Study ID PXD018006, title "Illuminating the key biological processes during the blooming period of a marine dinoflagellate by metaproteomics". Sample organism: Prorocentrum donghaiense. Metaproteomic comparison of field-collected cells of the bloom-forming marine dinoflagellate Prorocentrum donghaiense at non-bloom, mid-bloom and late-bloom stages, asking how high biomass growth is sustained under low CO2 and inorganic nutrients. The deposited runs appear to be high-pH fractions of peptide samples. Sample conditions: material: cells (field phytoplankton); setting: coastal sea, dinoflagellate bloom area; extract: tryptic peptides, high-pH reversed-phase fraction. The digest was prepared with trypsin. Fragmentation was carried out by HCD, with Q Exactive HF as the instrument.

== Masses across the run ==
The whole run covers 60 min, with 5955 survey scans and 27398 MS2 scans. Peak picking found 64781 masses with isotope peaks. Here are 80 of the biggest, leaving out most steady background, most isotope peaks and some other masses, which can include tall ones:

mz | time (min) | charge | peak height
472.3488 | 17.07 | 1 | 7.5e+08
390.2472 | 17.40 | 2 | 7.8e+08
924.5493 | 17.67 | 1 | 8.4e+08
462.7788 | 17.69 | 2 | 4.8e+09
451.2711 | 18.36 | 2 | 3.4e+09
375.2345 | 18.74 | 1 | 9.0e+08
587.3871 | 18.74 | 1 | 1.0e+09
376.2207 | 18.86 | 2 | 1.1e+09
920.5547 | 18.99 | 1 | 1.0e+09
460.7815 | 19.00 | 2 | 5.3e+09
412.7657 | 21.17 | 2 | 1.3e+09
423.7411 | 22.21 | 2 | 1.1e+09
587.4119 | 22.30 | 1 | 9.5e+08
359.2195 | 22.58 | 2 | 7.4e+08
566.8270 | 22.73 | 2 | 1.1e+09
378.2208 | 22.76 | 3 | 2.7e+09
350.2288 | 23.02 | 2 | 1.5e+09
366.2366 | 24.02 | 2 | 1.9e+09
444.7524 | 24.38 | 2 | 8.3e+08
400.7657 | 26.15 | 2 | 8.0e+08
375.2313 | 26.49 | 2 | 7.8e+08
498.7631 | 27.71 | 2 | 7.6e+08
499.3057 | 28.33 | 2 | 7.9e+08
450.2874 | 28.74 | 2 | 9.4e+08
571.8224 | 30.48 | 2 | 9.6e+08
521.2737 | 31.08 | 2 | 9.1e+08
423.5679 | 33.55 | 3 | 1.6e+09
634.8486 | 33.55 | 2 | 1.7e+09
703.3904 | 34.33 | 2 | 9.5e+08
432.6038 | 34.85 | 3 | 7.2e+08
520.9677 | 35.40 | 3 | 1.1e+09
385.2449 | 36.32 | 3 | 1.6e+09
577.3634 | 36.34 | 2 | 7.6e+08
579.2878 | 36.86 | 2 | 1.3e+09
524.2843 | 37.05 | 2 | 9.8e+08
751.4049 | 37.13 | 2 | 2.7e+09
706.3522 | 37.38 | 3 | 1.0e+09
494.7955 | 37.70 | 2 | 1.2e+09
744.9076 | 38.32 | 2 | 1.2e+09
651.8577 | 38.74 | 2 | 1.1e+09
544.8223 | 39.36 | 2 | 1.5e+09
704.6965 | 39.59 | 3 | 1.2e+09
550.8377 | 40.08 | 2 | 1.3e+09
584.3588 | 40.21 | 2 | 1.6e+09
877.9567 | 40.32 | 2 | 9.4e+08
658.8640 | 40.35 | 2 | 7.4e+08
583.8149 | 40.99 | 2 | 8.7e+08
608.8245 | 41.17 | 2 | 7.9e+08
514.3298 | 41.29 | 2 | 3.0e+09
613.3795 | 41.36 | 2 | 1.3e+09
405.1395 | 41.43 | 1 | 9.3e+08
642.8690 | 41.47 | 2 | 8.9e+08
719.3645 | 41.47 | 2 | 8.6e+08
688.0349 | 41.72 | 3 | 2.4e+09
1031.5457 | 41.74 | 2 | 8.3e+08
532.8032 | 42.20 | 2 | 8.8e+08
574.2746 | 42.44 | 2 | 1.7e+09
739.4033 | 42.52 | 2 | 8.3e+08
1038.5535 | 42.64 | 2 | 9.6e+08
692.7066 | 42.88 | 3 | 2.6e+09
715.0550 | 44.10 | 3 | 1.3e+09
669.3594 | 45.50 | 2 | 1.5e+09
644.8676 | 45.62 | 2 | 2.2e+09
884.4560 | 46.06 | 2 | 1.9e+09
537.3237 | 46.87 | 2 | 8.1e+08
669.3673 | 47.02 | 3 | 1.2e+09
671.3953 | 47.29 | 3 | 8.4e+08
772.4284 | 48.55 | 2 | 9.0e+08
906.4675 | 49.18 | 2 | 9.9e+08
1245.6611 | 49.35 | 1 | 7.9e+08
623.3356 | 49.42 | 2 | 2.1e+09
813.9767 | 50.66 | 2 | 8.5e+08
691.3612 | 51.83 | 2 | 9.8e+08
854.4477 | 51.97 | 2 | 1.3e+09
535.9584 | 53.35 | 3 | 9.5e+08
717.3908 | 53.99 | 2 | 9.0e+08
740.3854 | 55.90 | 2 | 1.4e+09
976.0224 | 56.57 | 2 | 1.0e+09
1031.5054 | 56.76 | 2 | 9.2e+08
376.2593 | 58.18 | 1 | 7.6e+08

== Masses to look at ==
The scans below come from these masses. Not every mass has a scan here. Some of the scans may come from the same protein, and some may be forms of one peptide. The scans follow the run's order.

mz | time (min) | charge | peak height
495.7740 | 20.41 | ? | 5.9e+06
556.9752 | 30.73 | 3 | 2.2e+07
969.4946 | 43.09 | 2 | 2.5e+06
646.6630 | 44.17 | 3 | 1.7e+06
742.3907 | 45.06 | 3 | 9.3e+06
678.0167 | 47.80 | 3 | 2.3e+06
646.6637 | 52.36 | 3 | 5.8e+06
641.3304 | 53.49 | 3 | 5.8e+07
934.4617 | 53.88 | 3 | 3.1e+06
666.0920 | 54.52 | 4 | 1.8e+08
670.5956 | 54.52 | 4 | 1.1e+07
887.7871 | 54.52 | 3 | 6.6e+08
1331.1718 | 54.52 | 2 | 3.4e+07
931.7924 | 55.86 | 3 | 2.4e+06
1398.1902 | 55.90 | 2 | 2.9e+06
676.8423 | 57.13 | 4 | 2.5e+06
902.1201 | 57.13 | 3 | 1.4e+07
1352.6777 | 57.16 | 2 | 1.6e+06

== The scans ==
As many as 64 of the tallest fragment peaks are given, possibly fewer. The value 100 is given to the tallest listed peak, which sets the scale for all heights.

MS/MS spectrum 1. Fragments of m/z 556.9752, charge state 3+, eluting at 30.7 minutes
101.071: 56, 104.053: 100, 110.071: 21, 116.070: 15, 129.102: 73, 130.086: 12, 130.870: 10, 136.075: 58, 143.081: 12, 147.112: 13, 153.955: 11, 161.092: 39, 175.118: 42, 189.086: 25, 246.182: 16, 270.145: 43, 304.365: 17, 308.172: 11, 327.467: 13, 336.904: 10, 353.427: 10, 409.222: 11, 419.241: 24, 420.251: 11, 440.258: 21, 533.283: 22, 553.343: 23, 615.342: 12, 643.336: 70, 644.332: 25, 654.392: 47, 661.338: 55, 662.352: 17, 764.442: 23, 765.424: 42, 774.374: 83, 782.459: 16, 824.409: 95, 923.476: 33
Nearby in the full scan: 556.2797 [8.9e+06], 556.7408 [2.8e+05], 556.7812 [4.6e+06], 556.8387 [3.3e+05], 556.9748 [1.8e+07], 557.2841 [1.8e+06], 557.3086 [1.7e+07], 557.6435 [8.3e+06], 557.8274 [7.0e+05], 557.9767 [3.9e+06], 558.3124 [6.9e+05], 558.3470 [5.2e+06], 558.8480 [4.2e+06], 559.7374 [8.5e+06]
ID: KSAAN(+0.98)GIMLQTIGHVK
Posterior probability: 0.80
Also possible: none of these [0.20]
Protein: Mitochondrial carrier protein (PCOR1329_LOCUS9271, A0ABN9QA02, Prorocentrum cordatum), if the peptide is right
Identified fragments: imm(Q) 101.07 | imm(M) 104.05 | imm(H) 110.07 | y1-18 129.10 | y1-17 130.09 | internal-AA 143.08 | y1 147.11 | y2 246.18 | b3-17 270.15 | internal-IGH 308.17 | y4 440.26 | y5 553.34 | b12^2 615.34 | b7 643.34 | y6 654.39 | y7-18 764.44 | y7-17 765.42 | b8 774.37 | y7 782.46

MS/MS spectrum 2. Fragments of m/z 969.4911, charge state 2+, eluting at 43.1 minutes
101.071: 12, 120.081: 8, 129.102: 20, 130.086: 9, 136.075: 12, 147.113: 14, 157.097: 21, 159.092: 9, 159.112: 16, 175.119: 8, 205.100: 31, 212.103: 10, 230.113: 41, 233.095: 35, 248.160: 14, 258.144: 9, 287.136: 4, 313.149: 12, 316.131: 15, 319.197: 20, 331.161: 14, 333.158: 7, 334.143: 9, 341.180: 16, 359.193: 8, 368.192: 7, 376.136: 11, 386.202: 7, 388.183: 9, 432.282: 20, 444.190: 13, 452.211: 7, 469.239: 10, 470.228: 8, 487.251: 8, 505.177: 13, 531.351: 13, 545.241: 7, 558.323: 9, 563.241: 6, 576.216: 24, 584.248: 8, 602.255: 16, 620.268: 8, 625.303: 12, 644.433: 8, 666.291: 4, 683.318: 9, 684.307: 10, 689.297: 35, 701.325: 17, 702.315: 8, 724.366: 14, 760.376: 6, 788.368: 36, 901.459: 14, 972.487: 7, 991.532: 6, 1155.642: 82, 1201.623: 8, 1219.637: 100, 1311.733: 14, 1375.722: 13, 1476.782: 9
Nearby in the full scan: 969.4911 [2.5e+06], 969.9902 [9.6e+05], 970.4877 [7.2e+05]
ID: none found

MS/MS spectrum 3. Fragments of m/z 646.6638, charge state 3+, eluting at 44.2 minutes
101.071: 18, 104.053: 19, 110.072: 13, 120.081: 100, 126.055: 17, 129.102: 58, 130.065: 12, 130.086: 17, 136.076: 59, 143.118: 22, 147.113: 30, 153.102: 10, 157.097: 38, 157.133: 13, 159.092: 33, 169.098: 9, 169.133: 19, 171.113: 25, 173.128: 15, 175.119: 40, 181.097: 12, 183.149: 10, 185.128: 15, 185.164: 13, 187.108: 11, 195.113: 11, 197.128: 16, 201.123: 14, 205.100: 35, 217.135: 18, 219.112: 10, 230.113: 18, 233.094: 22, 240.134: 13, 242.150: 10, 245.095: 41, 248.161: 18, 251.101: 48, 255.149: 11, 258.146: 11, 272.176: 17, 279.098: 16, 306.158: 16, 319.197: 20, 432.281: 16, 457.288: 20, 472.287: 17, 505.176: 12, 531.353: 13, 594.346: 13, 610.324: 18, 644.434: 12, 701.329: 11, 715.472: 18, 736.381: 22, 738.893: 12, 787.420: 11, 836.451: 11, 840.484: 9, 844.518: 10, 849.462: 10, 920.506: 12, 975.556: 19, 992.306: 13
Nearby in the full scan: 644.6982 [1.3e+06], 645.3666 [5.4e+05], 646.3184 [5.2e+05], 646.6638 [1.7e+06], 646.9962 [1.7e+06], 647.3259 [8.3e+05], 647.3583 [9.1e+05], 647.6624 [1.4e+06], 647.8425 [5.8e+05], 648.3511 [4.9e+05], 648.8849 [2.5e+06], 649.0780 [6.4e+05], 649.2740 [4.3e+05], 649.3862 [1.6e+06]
ID: unidentified

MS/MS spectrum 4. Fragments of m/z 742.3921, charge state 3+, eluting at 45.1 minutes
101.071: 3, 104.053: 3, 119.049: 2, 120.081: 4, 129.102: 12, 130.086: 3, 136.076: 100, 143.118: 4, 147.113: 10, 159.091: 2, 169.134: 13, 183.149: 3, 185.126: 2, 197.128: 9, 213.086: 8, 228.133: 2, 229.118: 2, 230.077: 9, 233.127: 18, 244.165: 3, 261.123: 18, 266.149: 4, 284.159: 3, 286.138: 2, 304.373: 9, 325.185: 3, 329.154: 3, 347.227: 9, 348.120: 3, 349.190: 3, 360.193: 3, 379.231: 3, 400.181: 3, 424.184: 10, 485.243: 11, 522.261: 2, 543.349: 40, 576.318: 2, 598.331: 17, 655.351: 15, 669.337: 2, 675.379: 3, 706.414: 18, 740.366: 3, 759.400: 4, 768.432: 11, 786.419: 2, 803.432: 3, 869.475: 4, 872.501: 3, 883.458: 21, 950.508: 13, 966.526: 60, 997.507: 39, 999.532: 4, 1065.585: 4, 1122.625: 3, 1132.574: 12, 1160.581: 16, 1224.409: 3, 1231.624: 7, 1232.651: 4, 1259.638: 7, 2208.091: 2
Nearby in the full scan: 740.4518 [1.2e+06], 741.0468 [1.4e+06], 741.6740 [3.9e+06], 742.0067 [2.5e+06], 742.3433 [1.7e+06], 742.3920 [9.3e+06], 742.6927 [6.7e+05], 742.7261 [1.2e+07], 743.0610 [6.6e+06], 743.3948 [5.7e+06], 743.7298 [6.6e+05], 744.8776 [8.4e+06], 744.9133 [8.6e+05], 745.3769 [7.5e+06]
ID: RGDGVIGIDNYVPYYPVSLK
Posterior probability: 0.99
Protein: NAD-dependent epimerase/dehydratase domain-containing protein (PCOR1329_LOCUS20846, A0ABN9RHW3, Prorocentrum cordatum)
Identified fragments: y1-18 129.10 | y1-17 130.09 | imm(Y) 136.08 | y1 147.11 | internal-VP-28 169.13 | internal-VP 197.13 | internal-ID 229.12 | internal-DN 230.08 | internal-PY-28 233.13 | internal-PY 261.12 | internal-PVS-18 266.15 | internal-PVS 284.16 | internal-GID 286.14 | b3 329.15 | y3 347.23 | internal-YVP 360.19 | internal-GIDN 400.18 | internal-PYY 424.18 | b5 485.24 | y5 543.35 | b6 598.33 | b7 655.35 | y6 706.41 | b8 768.43 | y7 869.48 | b9 883.46 | y8 966.53 | b10 997.51 | y9 1065.59 | a11 1132.57 | b11 1160.58 | b12 1259.64

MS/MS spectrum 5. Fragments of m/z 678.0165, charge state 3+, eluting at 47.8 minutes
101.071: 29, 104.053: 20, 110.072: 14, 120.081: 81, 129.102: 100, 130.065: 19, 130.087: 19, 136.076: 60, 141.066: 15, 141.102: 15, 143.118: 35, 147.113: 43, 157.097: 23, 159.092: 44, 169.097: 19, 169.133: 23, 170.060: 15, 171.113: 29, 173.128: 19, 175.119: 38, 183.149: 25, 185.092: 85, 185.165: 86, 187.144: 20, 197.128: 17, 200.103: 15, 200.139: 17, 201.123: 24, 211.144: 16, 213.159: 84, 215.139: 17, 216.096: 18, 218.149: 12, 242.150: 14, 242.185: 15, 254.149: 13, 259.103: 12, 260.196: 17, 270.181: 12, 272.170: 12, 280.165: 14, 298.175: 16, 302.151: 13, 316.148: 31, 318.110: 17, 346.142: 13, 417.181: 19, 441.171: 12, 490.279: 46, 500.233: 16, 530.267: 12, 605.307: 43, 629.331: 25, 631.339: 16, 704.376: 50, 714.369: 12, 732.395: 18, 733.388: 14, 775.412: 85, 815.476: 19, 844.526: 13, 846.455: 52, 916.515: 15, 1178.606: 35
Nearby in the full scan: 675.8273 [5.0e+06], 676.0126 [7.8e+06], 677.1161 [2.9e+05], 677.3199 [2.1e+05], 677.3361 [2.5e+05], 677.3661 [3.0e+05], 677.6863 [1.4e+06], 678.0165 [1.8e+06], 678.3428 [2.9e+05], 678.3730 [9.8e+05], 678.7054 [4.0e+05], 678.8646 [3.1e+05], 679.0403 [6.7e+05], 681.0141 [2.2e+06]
ID: VLVDMAVASGNQAAVDALMR picked at isotope +1
Posterior probability: 0.85
Also possible: none of these [0.15]
Protein: Uncharacterized protein (PCOR1329_LOCUS31628, A0ABN9SQG7, Prorocentrum cordatum)
Identified fragments: imm(Q) 101.07 | imm(M) 104.05 | y1 175.12 | a2 185.17 | b2 213.16 | internal-ASG 216.10 | internal-AVA 242.15 | internal-SGN 259.10 | internal-MAV 302.15 | internal-DMA 318.11 | internal-VDM 346.14 | internal-VDMA 417.18 | y4 490.28 | y5 605.31 | b6 629.33 | y6 704.38 | y7 775.41 | y8 846.46

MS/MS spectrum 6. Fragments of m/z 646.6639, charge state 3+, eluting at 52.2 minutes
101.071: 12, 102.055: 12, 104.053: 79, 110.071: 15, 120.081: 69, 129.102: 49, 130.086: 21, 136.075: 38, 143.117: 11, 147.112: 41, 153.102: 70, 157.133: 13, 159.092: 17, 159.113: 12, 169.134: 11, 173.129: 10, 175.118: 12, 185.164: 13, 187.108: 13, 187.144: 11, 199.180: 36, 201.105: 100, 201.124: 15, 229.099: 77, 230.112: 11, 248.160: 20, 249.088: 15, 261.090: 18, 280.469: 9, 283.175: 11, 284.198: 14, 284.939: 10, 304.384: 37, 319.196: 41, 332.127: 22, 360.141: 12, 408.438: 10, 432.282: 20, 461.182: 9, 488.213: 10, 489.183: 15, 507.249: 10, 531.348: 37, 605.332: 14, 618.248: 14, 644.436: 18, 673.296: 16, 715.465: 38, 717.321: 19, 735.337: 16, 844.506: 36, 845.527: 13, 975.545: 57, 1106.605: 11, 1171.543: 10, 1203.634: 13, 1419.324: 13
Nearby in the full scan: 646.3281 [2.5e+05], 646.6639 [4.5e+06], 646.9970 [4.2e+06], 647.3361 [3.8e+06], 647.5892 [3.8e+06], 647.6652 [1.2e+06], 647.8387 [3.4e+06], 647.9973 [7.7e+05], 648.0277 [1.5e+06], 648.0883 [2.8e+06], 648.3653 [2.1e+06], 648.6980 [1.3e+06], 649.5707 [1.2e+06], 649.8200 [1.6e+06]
ID: no reliable match

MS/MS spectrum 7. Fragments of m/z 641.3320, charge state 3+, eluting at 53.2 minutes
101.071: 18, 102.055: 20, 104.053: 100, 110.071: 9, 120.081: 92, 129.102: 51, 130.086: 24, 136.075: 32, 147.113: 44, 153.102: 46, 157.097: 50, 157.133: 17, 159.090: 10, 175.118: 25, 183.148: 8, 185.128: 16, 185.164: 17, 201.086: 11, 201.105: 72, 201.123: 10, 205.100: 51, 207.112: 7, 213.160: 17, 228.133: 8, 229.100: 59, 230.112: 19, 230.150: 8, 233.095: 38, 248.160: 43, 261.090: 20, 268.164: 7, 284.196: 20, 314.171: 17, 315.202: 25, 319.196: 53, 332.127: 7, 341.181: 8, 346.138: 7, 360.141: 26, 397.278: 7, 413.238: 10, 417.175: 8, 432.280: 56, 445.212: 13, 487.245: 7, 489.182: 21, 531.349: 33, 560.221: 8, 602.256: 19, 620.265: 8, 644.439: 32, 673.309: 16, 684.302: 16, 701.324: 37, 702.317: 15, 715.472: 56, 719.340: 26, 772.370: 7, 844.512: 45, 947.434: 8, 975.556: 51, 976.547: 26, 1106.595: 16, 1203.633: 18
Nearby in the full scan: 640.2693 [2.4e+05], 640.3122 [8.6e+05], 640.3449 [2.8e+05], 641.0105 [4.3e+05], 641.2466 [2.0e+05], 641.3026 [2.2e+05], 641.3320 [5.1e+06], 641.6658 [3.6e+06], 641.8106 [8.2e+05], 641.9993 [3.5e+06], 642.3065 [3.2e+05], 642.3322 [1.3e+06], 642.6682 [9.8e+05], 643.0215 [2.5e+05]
ID: unassigned

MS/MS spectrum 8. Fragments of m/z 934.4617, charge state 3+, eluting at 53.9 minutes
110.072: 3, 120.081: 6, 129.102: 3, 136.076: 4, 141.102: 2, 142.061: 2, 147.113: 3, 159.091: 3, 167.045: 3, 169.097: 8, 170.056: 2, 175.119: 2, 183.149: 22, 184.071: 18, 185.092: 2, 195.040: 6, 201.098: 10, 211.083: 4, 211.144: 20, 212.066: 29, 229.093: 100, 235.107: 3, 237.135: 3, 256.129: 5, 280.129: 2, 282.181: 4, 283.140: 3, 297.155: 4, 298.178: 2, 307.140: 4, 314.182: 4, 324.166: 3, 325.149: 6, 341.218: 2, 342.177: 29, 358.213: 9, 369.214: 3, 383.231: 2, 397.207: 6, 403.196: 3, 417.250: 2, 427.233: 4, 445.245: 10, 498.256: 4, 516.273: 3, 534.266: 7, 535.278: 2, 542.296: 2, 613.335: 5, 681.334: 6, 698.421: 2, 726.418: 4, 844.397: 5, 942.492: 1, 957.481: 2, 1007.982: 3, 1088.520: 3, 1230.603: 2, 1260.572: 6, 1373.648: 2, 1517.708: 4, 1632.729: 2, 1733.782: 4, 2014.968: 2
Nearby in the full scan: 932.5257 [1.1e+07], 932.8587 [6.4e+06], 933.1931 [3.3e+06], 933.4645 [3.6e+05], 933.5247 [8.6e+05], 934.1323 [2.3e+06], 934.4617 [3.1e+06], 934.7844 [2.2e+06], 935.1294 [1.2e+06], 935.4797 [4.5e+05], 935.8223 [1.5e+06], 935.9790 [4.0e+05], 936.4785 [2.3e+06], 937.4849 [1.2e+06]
ID: NNIPIFSPAITDGSIGDMLYFHSYK picked at isotope +1
Posterior probability: 0.99
Protein: Deoxyhypusine synthase (PCOR1329_LOCUS69129, A0ABN9WST9, Prorocentrum cordatum)
Identified fragments: imm(H) 110.07 | imm(F) 120.08 | y1-18 129.10 | imm(Y) 136.08 | internal-PA-28 141.10 | y1 147.11 | internal-PA 169.10 | internal-IP-28 183.15 | internal-SP 185.09 | a2 201.10 | b2-18 211.08 | internal-IP 211.14 | b2-17 212.07 | b2 229.09 | internal-FS 235.11 | internal-SPA 256.13 | internal-PAI 282.18 | a3 314.18 | b3-18 324.17 | b3-17 325.15 | b3 342.18 | internal-PIF 358.21 | internal-SPAI 369.21 | internal-PAIT 383.23 | y3 397.21 | internal-FSPA 403.20 | internal-PIFS 445.25 | internal-PAITD 498.26 | y4 534.27 | internal-PIFSP 542.30 | internal-PIFSPA 613.34 | y5 681.33 | y6 844.40 | y7 957.48 | y18^2 1007.98 | y8 1088.52 | y10 1260.57 | y11 1373.65 | y13 1517.71 | y14 1632.73 | y15 1733.78 | y18 2014.97

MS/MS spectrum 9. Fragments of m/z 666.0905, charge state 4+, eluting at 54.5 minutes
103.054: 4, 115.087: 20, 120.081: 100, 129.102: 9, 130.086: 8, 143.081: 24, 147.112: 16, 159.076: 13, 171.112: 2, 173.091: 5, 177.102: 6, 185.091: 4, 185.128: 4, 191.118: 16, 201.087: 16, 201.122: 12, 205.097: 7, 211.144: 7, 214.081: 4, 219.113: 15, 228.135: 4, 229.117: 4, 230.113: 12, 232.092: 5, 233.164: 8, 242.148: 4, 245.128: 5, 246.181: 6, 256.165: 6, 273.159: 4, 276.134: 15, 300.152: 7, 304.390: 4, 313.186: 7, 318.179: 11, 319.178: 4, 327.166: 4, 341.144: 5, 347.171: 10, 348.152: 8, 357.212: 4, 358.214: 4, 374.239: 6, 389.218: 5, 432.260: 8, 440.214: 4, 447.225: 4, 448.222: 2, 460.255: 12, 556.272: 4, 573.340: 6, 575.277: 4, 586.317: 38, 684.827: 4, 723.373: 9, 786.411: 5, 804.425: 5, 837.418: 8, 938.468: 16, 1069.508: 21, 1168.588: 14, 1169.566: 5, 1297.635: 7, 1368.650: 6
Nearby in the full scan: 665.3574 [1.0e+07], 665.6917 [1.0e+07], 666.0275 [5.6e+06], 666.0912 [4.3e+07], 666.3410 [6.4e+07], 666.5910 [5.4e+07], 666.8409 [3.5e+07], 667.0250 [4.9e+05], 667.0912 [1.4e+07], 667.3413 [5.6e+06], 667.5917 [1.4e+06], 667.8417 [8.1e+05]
ID: AALGFISGSLTGAFAEVMTNHPDQVK
Posterior probability: 0.99
Protein: a variant or close relative of Mitochondrial carrier protein (PCOR1329_LOCUS9271, A0ABN9QA02, Prorocentrum cordatum)
Identified fragments: a2 115.09 | imm(F) 120.08 | y1-18 129.10 | y1-17 130.09 | b2 143.08 | y1 147.11 | internal-TG 159.08 | internal-LG 171.11 | internal-AE-28 173.09 | internal-GF-28 177.10 | internal-AL 185.13 | internal-AF-28 191.12 | internal-AE 201.09 | internal-IS 201.12 | internal-GF 205.10 | internal-SGS-18 214.08 | internal-AF 219.11 | internal-QV 228.14 | internal-EV 229.12 | internal-TGA 230.11 | internal-SGS 232.09 | internal-ALG 242.15 | y2 246.18 | b3 256.17 | internal-GAF 276.13 | internal-AEV 300.15 | b4 313.19 | internal-LGF 318.18 | internal-PDQ 341.14 | internal-GAFA 347.17 | internal-FAE 348.15 | y3-17 357.21 | y3 374.24 | internal-ALGF 389.22 | a5 432.26 | internal-PDQV 440.21 | internal-FAEV 447.23 | b5 460.26 | b6 573.34 | y5 586.32 | y12^2 684.83 | y6 723.37 | b9-18 786.41 | b9 804.43 | y7 837.42 | y8 938.47 | y9 1069.51 | y10 1168.59 | y12 1368.65

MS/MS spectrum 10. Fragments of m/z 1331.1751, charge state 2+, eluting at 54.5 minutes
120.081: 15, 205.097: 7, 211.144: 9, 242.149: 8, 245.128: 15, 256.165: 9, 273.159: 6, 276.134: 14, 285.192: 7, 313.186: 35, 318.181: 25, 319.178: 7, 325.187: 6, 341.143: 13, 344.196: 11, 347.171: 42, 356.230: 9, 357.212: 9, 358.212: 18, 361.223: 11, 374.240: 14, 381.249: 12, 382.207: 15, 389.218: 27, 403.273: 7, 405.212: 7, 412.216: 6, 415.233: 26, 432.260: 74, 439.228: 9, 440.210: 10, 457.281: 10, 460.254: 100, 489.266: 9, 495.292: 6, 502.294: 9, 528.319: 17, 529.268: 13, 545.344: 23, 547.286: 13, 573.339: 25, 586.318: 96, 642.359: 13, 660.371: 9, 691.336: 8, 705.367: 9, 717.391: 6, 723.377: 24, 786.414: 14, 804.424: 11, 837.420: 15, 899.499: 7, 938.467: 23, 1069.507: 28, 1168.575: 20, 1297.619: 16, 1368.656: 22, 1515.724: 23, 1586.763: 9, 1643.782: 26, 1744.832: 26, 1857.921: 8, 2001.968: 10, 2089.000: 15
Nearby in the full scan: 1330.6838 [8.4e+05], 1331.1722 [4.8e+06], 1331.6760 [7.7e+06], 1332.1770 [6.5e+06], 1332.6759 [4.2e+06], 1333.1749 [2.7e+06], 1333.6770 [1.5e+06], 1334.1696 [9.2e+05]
The same neutral mass as scan 9, in a different charge state and at about the same time. Recurring here: that scan's y3, y5, y6, y7, y8, y9, y10 and y12.
ID: AALGFISGSLTGAFAEVMTNHPDQVK
Posterior probability: 0.99
Protein: a variant or close relative of Mitochondrial carrier protein (PCOR1329_LOCUS9271, A0ABN9QA02, Prorocentrum cordatum)
Identified fragments: imm(F) 120.08 | internal-GF 205.10 | internal-ALG 242.15 | b3 256.17 | internal-GAF 276.13 | a4 285.19 | b4 313.19 | internal-LGF 318.18 | internal-PDQ 341.14 | internal-GAFA 347.17 | y3-18 356.23 | y3-17 357.21 | y3 374.24 | internal-ALGF 389.22 | internal-GFIS 405.21 | a5 432.26 | internal-PDQV 440.21 | b5 460.25 | y4 489.27 | a6 545.34 | b6 573.34 | y5 586.32 | b7-18 642.36 | b7 660.37 | y6-18 705.37 | b8 717.39 | y6 723.38 | b9-18 786.41 | b9 804.42 | y7 837.42 | b10-18 899.50 | y8 938.47 | y9 1069.51 | y10 1168.58 | y11 1297.62 | y12 1368.66 | y13 1515.72 | y14 1586.76 | y15 1643.78 | y16 1744.83 | y17 1857.92 | y19 2001.97 | y20 2089.00

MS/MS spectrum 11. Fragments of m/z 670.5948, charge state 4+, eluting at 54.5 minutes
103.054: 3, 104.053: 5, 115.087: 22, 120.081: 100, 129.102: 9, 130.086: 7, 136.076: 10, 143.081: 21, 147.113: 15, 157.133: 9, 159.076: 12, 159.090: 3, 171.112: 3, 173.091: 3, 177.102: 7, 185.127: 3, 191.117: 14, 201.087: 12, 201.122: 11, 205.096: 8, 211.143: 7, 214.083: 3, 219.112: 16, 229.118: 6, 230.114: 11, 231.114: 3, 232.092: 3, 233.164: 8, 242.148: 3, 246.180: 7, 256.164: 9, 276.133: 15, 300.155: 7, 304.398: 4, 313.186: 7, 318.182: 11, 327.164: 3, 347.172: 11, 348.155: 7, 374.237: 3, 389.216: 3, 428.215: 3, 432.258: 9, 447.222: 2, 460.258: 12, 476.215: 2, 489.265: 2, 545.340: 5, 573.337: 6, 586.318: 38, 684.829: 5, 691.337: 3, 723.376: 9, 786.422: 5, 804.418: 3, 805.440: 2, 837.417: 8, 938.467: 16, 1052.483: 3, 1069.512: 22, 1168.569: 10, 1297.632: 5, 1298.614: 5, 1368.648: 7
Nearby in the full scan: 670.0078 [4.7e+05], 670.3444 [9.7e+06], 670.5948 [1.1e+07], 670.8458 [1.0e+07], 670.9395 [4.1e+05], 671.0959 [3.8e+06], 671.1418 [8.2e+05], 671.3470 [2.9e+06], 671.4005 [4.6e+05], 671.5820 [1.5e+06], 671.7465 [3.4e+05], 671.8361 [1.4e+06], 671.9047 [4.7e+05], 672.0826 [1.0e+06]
ID: ASLGFISGSLTGAFAEVMTNHPDQVK picked at isotope +2
Posterior probability: 0.60
Also possible: AALGFISGSLTGAFAEVM(+15.99)TNHPDQVK picked at isotope +2 [0.30]
Protein: Mitochondrial carrier protein (PCOR1329_LOCUS9271, A0ABN9QA02, Prorocentrum cordatum), if the peptide is right
Identified fragments for the leading candidate: imm(M) 104.05 | imm(F) 120.08 | y1-18 129.10 | y1-17 130.09 | y1 147.11 | b2 159.08 | internal-LG 171.11 | internal-AE-28 173.09 | internal-GF-28 177.10 | internal-AF-28 191.12 | internal-AE 201.09 | internal-SL 201.12 | internal-GF 205.10 | internal-SGS-18 214.08 | internal-AF 219.11 | internal-EV 229.12 | internal-TGA 230.11 | internal-VM 231.11 | internal-SGS 232.09 | y2 246.18 | internal-GAF 276.13 | internal-AEV 300.16 | internal-LGF 318.18 | internal-GAFA 347.17 | internal-FAE 348.16 | y3 374.24 | internal-FAEV 447.22 | y4 489.27 | y5 586.32 | y12^2 684.83 | y6 723.38 | y7 837.42 | y8 938.47 | y9-17 1052.48 | y9 1069.51 | y10 1168.57 | y11 1297.63 | y12 1368.65

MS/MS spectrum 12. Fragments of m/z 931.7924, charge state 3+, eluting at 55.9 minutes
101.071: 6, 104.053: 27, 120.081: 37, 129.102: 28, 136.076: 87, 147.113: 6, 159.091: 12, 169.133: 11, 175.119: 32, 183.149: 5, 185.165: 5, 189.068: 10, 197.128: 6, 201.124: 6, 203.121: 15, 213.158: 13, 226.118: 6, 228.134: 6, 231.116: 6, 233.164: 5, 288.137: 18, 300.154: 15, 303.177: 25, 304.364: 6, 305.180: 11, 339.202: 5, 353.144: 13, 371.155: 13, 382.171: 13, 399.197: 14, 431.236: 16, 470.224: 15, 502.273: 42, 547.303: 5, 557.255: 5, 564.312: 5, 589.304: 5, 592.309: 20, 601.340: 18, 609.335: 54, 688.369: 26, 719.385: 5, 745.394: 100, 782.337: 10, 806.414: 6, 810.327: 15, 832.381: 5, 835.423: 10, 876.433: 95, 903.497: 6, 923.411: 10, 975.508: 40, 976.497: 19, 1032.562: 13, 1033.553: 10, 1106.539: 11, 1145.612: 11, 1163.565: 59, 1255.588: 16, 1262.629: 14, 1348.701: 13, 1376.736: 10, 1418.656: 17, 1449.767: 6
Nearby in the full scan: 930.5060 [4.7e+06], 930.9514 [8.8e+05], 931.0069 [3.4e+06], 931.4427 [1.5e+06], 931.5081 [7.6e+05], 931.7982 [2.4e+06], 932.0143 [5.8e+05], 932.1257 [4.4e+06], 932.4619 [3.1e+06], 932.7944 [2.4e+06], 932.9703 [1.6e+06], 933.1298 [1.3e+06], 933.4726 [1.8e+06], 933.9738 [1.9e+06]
ID: QVGNPLPETFN(+0.98)GYLVGMVMGSVAQGAR
Posterior probability: 0.90
Protein: Mitochondrial carrier protein (PCOR1329_LOCUS9271, A0ABN9QA02, Prorocentrum cordatum)
Identified fragments: a1 101.07 | imm(M) 104.05 | imm(F) 120.08 | imm(Y) 136.08 | y1 175.12 | internal-LV-28 185.17 | internal-GM 189.07 | internal-MV-28 203.12 | internal-LV 213.16 | b2 228.13 | internal-MV 231.12 | internal-VGM 288.14 | y3 303.18 | b4-17 382.17 | b4 399.20 | y4 431.24 | y5 502.27 | b6-17 592.31 | y6 601.34 | b6 609.34 | y7 688.37 | y8 745.39 | b8 835.42 | y9 876.43 | y10 975.51 | y11 1106.54 | y12 1163.57 | b12 1255.59 | y13 1262.63 | b13 1418.66

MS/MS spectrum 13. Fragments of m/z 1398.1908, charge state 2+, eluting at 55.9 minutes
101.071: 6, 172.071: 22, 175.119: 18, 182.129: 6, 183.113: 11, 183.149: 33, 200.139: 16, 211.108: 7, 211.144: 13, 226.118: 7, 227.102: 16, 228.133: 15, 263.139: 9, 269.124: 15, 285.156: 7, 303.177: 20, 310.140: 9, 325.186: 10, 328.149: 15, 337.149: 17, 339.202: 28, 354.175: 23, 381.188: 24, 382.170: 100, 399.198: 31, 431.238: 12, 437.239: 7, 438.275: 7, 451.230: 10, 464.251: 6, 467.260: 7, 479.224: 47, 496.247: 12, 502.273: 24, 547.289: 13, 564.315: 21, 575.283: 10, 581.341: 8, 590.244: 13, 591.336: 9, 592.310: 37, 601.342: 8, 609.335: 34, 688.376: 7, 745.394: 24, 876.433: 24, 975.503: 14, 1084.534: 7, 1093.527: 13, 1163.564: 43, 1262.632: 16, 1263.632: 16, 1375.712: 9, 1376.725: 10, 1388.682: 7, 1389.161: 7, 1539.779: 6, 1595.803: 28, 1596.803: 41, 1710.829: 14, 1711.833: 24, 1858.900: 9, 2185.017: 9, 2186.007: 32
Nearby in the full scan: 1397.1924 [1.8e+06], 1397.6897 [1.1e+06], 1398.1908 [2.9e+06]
ID: QVGNPLPETFN(+0.98)GYLVGMVMGSVAQGAR picked at isotope +2
Posterior probability: 0.90
Protein: Mitochondrial carrier protein (PCOR1329_LOCUS9271, A0ABN9QA02, Prorocentrum cordatum)
Identified fragments: a1 101.07 | internal-GN 172.07 | y1 175.12 | internal-PL-28 183.15 | a2 200.14 | b2-17 211.11 | internal-PL 211.14 | internal-PE 227.10 | b2 228.13 | internal-GNP 269.12 | b3 285.16 | y3 303.18 | internal-PET-18 310.14 | internal-NPL 325.19 | internal-PET 328.15 | b4-18 381.19 | b4-17 382.17 | b4 399.20 | y4 431.24 | internal-PLPE 437.24 | b5-17 479.22 | b5 496.25 | y5 502.27 | a6 581.34 | internal-PETFN(+0.98) 590.24 | b6-17 592.31 | y6 601.34 | b6 609.34 | y7 688.38 | y8 745.39 | y9 876.43 | y10 975.50 | y12 1163.56 | y13 1262.63 | y13 13C 1263.63 | y14 1375.71 | y14 13C 1376.73 | precursor-17^2 1388.68 | y16 1595.80 | y16 13C 1596.80 | y17 1710.83 | y17 13C 1711.83

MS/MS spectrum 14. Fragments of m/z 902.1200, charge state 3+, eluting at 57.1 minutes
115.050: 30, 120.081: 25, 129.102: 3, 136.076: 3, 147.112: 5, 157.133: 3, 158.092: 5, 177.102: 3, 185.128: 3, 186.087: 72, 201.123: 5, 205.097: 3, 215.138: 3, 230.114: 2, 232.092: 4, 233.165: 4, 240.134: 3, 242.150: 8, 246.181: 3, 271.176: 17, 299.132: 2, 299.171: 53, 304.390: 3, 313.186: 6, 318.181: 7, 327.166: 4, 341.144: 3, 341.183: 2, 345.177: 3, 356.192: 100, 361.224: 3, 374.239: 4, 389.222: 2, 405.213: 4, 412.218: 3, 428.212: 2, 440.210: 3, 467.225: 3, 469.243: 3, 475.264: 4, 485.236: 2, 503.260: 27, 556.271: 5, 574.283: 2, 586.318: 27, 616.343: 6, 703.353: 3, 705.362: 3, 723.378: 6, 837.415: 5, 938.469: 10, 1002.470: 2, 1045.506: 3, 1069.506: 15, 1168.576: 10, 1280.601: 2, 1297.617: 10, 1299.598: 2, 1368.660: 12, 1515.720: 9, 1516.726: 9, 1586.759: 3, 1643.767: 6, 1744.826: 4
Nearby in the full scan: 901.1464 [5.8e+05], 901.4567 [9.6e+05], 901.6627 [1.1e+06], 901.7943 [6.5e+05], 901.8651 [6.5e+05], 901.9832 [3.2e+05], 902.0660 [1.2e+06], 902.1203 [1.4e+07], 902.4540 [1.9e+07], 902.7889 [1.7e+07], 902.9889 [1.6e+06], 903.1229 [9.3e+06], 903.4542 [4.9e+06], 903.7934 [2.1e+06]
Against scan 10, this peptide measures about 43.00 Da heavier. Recurring here: scan 10's y9, y10, y11, y12, y13, y14, y15 and y16. Shifted by that mass: scan 10's b3 to 299.17, b4 to 356.19, b5 to 503.26, b6 to 616.34.
ID: (+43.01)-AALGFISGSLTGAFAEVMTNHPDQVK
Posterior probability: 0.90
Protein: a variant or close relative of Mitochondrial carrier protein (PCOR1329_LOCUS9271, A0ABN9QA02, Prorocentrum cordatum)
Identified fragments: b1 115.05 | imm(F) 120.08 | y1-18 129.10 | y1 147.11 | internal-AL-28 157.13 | a2 158.09 | internal-GF-28 177.10 | internal-AL 185.13 | b2 186.09 | internal-IS 201.12 | internal-GF 205.10 | internal-LT 215.14 | internal-TGA 230.11 | internal-SGS 232.09 | internal-ALG 242.15 | y2 246.18 | a3 271.18 | b3 299.17 | internal-LGF 318.18 | internal-PDQ 341.14 | internal-ISGS 345.18 | b4 356.19 | y3 374.24 | internal-GFIS 405.21 | internal-PDQV 440.21 | a5 475.26 | b5 503.26 | y5 586.32 | b6 616.34 | y6-18 705.36 | y6 723.38 | y7 837.42 | y8 938.47 | y9 1069.51 | y10 1168.58 | y11-17 1280.60 | y11 1297.62 | y12 1368.66 | y13 1515.72 | y13 13C 1516.73 | y14 1586.76 | y15 1643.77 | y16 1744.83

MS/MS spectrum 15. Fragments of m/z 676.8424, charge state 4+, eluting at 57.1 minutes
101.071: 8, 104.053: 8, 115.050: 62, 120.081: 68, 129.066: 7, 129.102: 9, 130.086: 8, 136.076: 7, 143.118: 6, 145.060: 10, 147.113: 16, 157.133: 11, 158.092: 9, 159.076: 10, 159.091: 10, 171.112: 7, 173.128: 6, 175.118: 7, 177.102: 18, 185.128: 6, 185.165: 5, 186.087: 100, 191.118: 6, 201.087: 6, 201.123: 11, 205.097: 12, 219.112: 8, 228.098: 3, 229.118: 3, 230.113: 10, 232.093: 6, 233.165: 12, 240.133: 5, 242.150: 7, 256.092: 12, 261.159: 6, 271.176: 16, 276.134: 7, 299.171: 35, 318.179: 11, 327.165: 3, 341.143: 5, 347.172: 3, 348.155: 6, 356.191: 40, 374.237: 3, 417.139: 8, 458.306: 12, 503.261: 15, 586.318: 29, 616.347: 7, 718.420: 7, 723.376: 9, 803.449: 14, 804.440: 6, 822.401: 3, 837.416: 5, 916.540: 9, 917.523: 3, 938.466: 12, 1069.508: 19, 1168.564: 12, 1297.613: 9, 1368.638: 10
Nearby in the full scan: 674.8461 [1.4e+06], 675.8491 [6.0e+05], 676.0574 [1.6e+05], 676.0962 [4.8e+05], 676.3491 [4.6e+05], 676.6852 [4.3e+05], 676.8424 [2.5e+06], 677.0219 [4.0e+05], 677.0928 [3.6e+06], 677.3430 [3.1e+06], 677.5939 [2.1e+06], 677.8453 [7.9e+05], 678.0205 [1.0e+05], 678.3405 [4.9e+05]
The same neutral mass as scan 14, in a different charge state and at about the same time. Shared peaks include that scan's y5, y6, y7, y8, y9, y10, y11 and y12.
ID: (+43.01)-AALGFISGSLTGAFAEVMTNHPDQVK
Posterior probability: 0.90
Protein: a variant or close relative of Mitochondrial carrier protein (PCOR1329_LOCUS9271, A0ABN9QA02, Prorocentrum cordatum)
Identified fragments: imm(Q) 101.07 | imm(M) 104.05 | b1 115.05 | imm(F) 120.08 | internal-GA 129.07 | y1-18 129.10 | y1-17 130.09 | internal-LG-28 143.12 | internal-SG 145.06 | y1 147.11 | internal-AL-28 157.13 | a2 158.09 | internal-TG 159.08 | internal-LG 171.11 | internal-IS-28 173.13 | internal-GF-28 177.10 | internal-AL 185.13 | b2 186.09 | internal-AF-28 191.12 | internal-AE 201.09 | internal-IS 201.12 | internal-GF 205.10 | internal-AF 219.11 | internal-EV 229.12 | internal-TGA 230.11 | internal-SGS 232.09 | internal-FI-28 233.17 | internal-ALG 242.15 | internal-FI 261.16 | a3 271.18 | internal-GAF 276.13 | b3 299.17 | internal-LGF 318.18 | internal-PDQ 341.14 | internal-GAFA 347.17 | internal-FAE 348.16 | b4 356.19 | y3 374.24 | b5 503.26 | y5 586.32 | b6 616.35 | y6 723.38 | y15^2 822.40 | y7 837.42 | y8 938.47 | y9 1069.51 | y10 1168.56 | y11 1297.61 | y12 1368.64

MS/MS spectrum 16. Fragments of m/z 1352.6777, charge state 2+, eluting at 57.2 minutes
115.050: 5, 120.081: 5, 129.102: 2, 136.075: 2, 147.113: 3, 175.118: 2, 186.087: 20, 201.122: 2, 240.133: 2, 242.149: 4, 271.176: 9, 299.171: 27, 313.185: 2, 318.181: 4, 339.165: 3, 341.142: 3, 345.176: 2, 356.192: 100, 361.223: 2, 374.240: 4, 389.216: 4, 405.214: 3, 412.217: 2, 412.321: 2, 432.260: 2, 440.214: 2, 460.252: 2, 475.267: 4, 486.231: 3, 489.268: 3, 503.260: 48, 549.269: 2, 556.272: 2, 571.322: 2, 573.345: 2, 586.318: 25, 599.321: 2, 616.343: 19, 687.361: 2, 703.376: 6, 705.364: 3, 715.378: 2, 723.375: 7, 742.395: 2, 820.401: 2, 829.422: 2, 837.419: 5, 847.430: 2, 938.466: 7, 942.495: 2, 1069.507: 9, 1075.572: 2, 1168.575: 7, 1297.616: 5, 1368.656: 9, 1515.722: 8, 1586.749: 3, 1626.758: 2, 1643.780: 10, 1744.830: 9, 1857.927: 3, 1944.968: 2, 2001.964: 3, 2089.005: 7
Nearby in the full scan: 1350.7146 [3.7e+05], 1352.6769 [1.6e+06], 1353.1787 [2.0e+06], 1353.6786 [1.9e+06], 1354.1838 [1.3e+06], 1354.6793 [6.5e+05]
The same neutral mass as scan 15, in a different charge state and at about the same time. Recurring here: that scan's y5, y6, y7, y8, y9, y10, y11 and y12.
ID: (+43.01)-AALGFISGSLTGAFAEVMTNHPDQVK
Posterior probability: 0.90
Protein: a variant or close relative of Mitochondrial carrier protein (PCOR1329_LOCUS9271, A0ABN9QA02, Prorocentrum cordatum)
Identified fragments: b1 115.05 | imm(F) 120.08 | y1-18 129.10 | y1 147.11 | b2 186.09 | internal-IS 201.12 | internal-ALG 242.15 | a3 271.18 | b3 299.17 | internal-LGF 318.18 | internal-PDQ 341.14 | internal-ISGS 345.18 | b4 356.19 | y3 374.24 | internal-ALGF 389.22 | internal-GFIS 405.21 | internal-PDQV 440.21 | a5 475.27 | y4 489.27 | b5 503.26 | y5 586.32 | b6 616.34 | b7 703.38 | y6-18 705.36 | y6 723.38 | b9-18 829.42 | y7 837.42 | b9 847.43 | y8 938.47 | b10-18 942.50 | y9 1069.51 | y10 1168.58 | y11 1297.62 | y12 1368.66 | y13 1515.72 | y14 1586.75 | y15-17 1626.76 | y15 1643.78 | y16 1744.83 | y17 1857.93 | y19 2001.96 | y20 2089.01

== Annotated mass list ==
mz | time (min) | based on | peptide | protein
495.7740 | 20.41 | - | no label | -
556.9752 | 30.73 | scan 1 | KSAAN(+0.98)GIMLQTIGHVK (uncertain) | Mitochondrial carrier protein (A0ABN9QA02), if the peptide is right
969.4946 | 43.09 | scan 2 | no label | -
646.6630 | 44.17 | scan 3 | no label | -
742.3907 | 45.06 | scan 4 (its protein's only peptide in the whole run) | RGDGVIGIDNYVPYYPVSLK | NAD-dependent epimerase/dehydratase domain-containing protein (A0ABN9RHW3) (rests on one peptide)
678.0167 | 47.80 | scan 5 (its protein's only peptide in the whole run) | VLVDMAVASGNQAAVDALMR picked at isotope +1 | Uncharacterized protein (A0ABN9SQG7) (rests on one peptide)
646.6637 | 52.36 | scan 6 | no label | -
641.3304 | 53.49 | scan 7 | no label | -
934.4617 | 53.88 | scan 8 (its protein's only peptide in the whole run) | NNIPIFSPAITDGSIGDMLYFHSYK picked at isotope +1 | Deoxyhypusine synthase (A0ABN9WST9) (rests on one peptide)
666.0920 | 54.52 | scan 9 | AALGFISGSLTGAFAEVMTNHPDQVK | a variant or close relative of Mitochondrial carrier protein (A0ABN9QA02)
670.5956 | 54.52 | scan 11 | ASLGFISGSLTGAFAEVMTNHPDQVK picked at isotope +2 (uncertain) | Mitochondrial carrier protein (A0ABN9QA02), if the peptide is right
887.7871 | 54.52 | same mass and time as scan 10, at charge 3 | AALGFISGSLTGAFAEVMTNHPDQVK | a variant or close relative of Mitochondrial carrier protein (A0ABN9QA02)
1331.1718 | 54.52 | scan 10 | AALGFISGSLTGAFAEVMTNHPDQVK | a variant or close relative of Mitochondrial carrier protein (A0ABN9QA02)
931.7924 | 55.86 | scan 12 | QVGNPLPETFN(+0.98)GYLVGMVMGSVAQGAR | Mitochondrial carrier protein (A0ABN9QA02)
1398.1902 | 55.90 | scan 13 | QVGNPLPETFN(+0.98)GYLVGMVMGSVAQGAR picked at isotope +2 | Mitochondrial carrier protein (A0ABN9QA02)
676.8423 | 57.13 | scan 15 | (+43.01)-AALGFISGSLTGAFAEVMTNHPDQVK | a variant or close relative of Mitochondrial carrier protein (A0ABN9QA02)
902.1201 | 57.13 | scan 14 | (+43.01)-AALGFISGSLTGAFAEVMTNHPDQVK | a variant or close relative of Mitochondrial carrier protein (A0ABN9QA02)
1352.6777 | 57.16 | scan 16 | (+43.01)-AALGFISGSLTGAFAEVMTNHPDQVK | a variant or close relative of Mitochondrial carrier protein (A0ABN9QA02)

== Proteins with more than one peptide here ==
- Scans 9, 10, 12, 13, 14, 15 and 16: 2 peptides of Mitochondrial carrier protein (PCOR1329_LOCUS9271, A0ABN9QA02, Prorocentrum cordatum) or of its close relatives. Scans 1 and 11 may belong here too.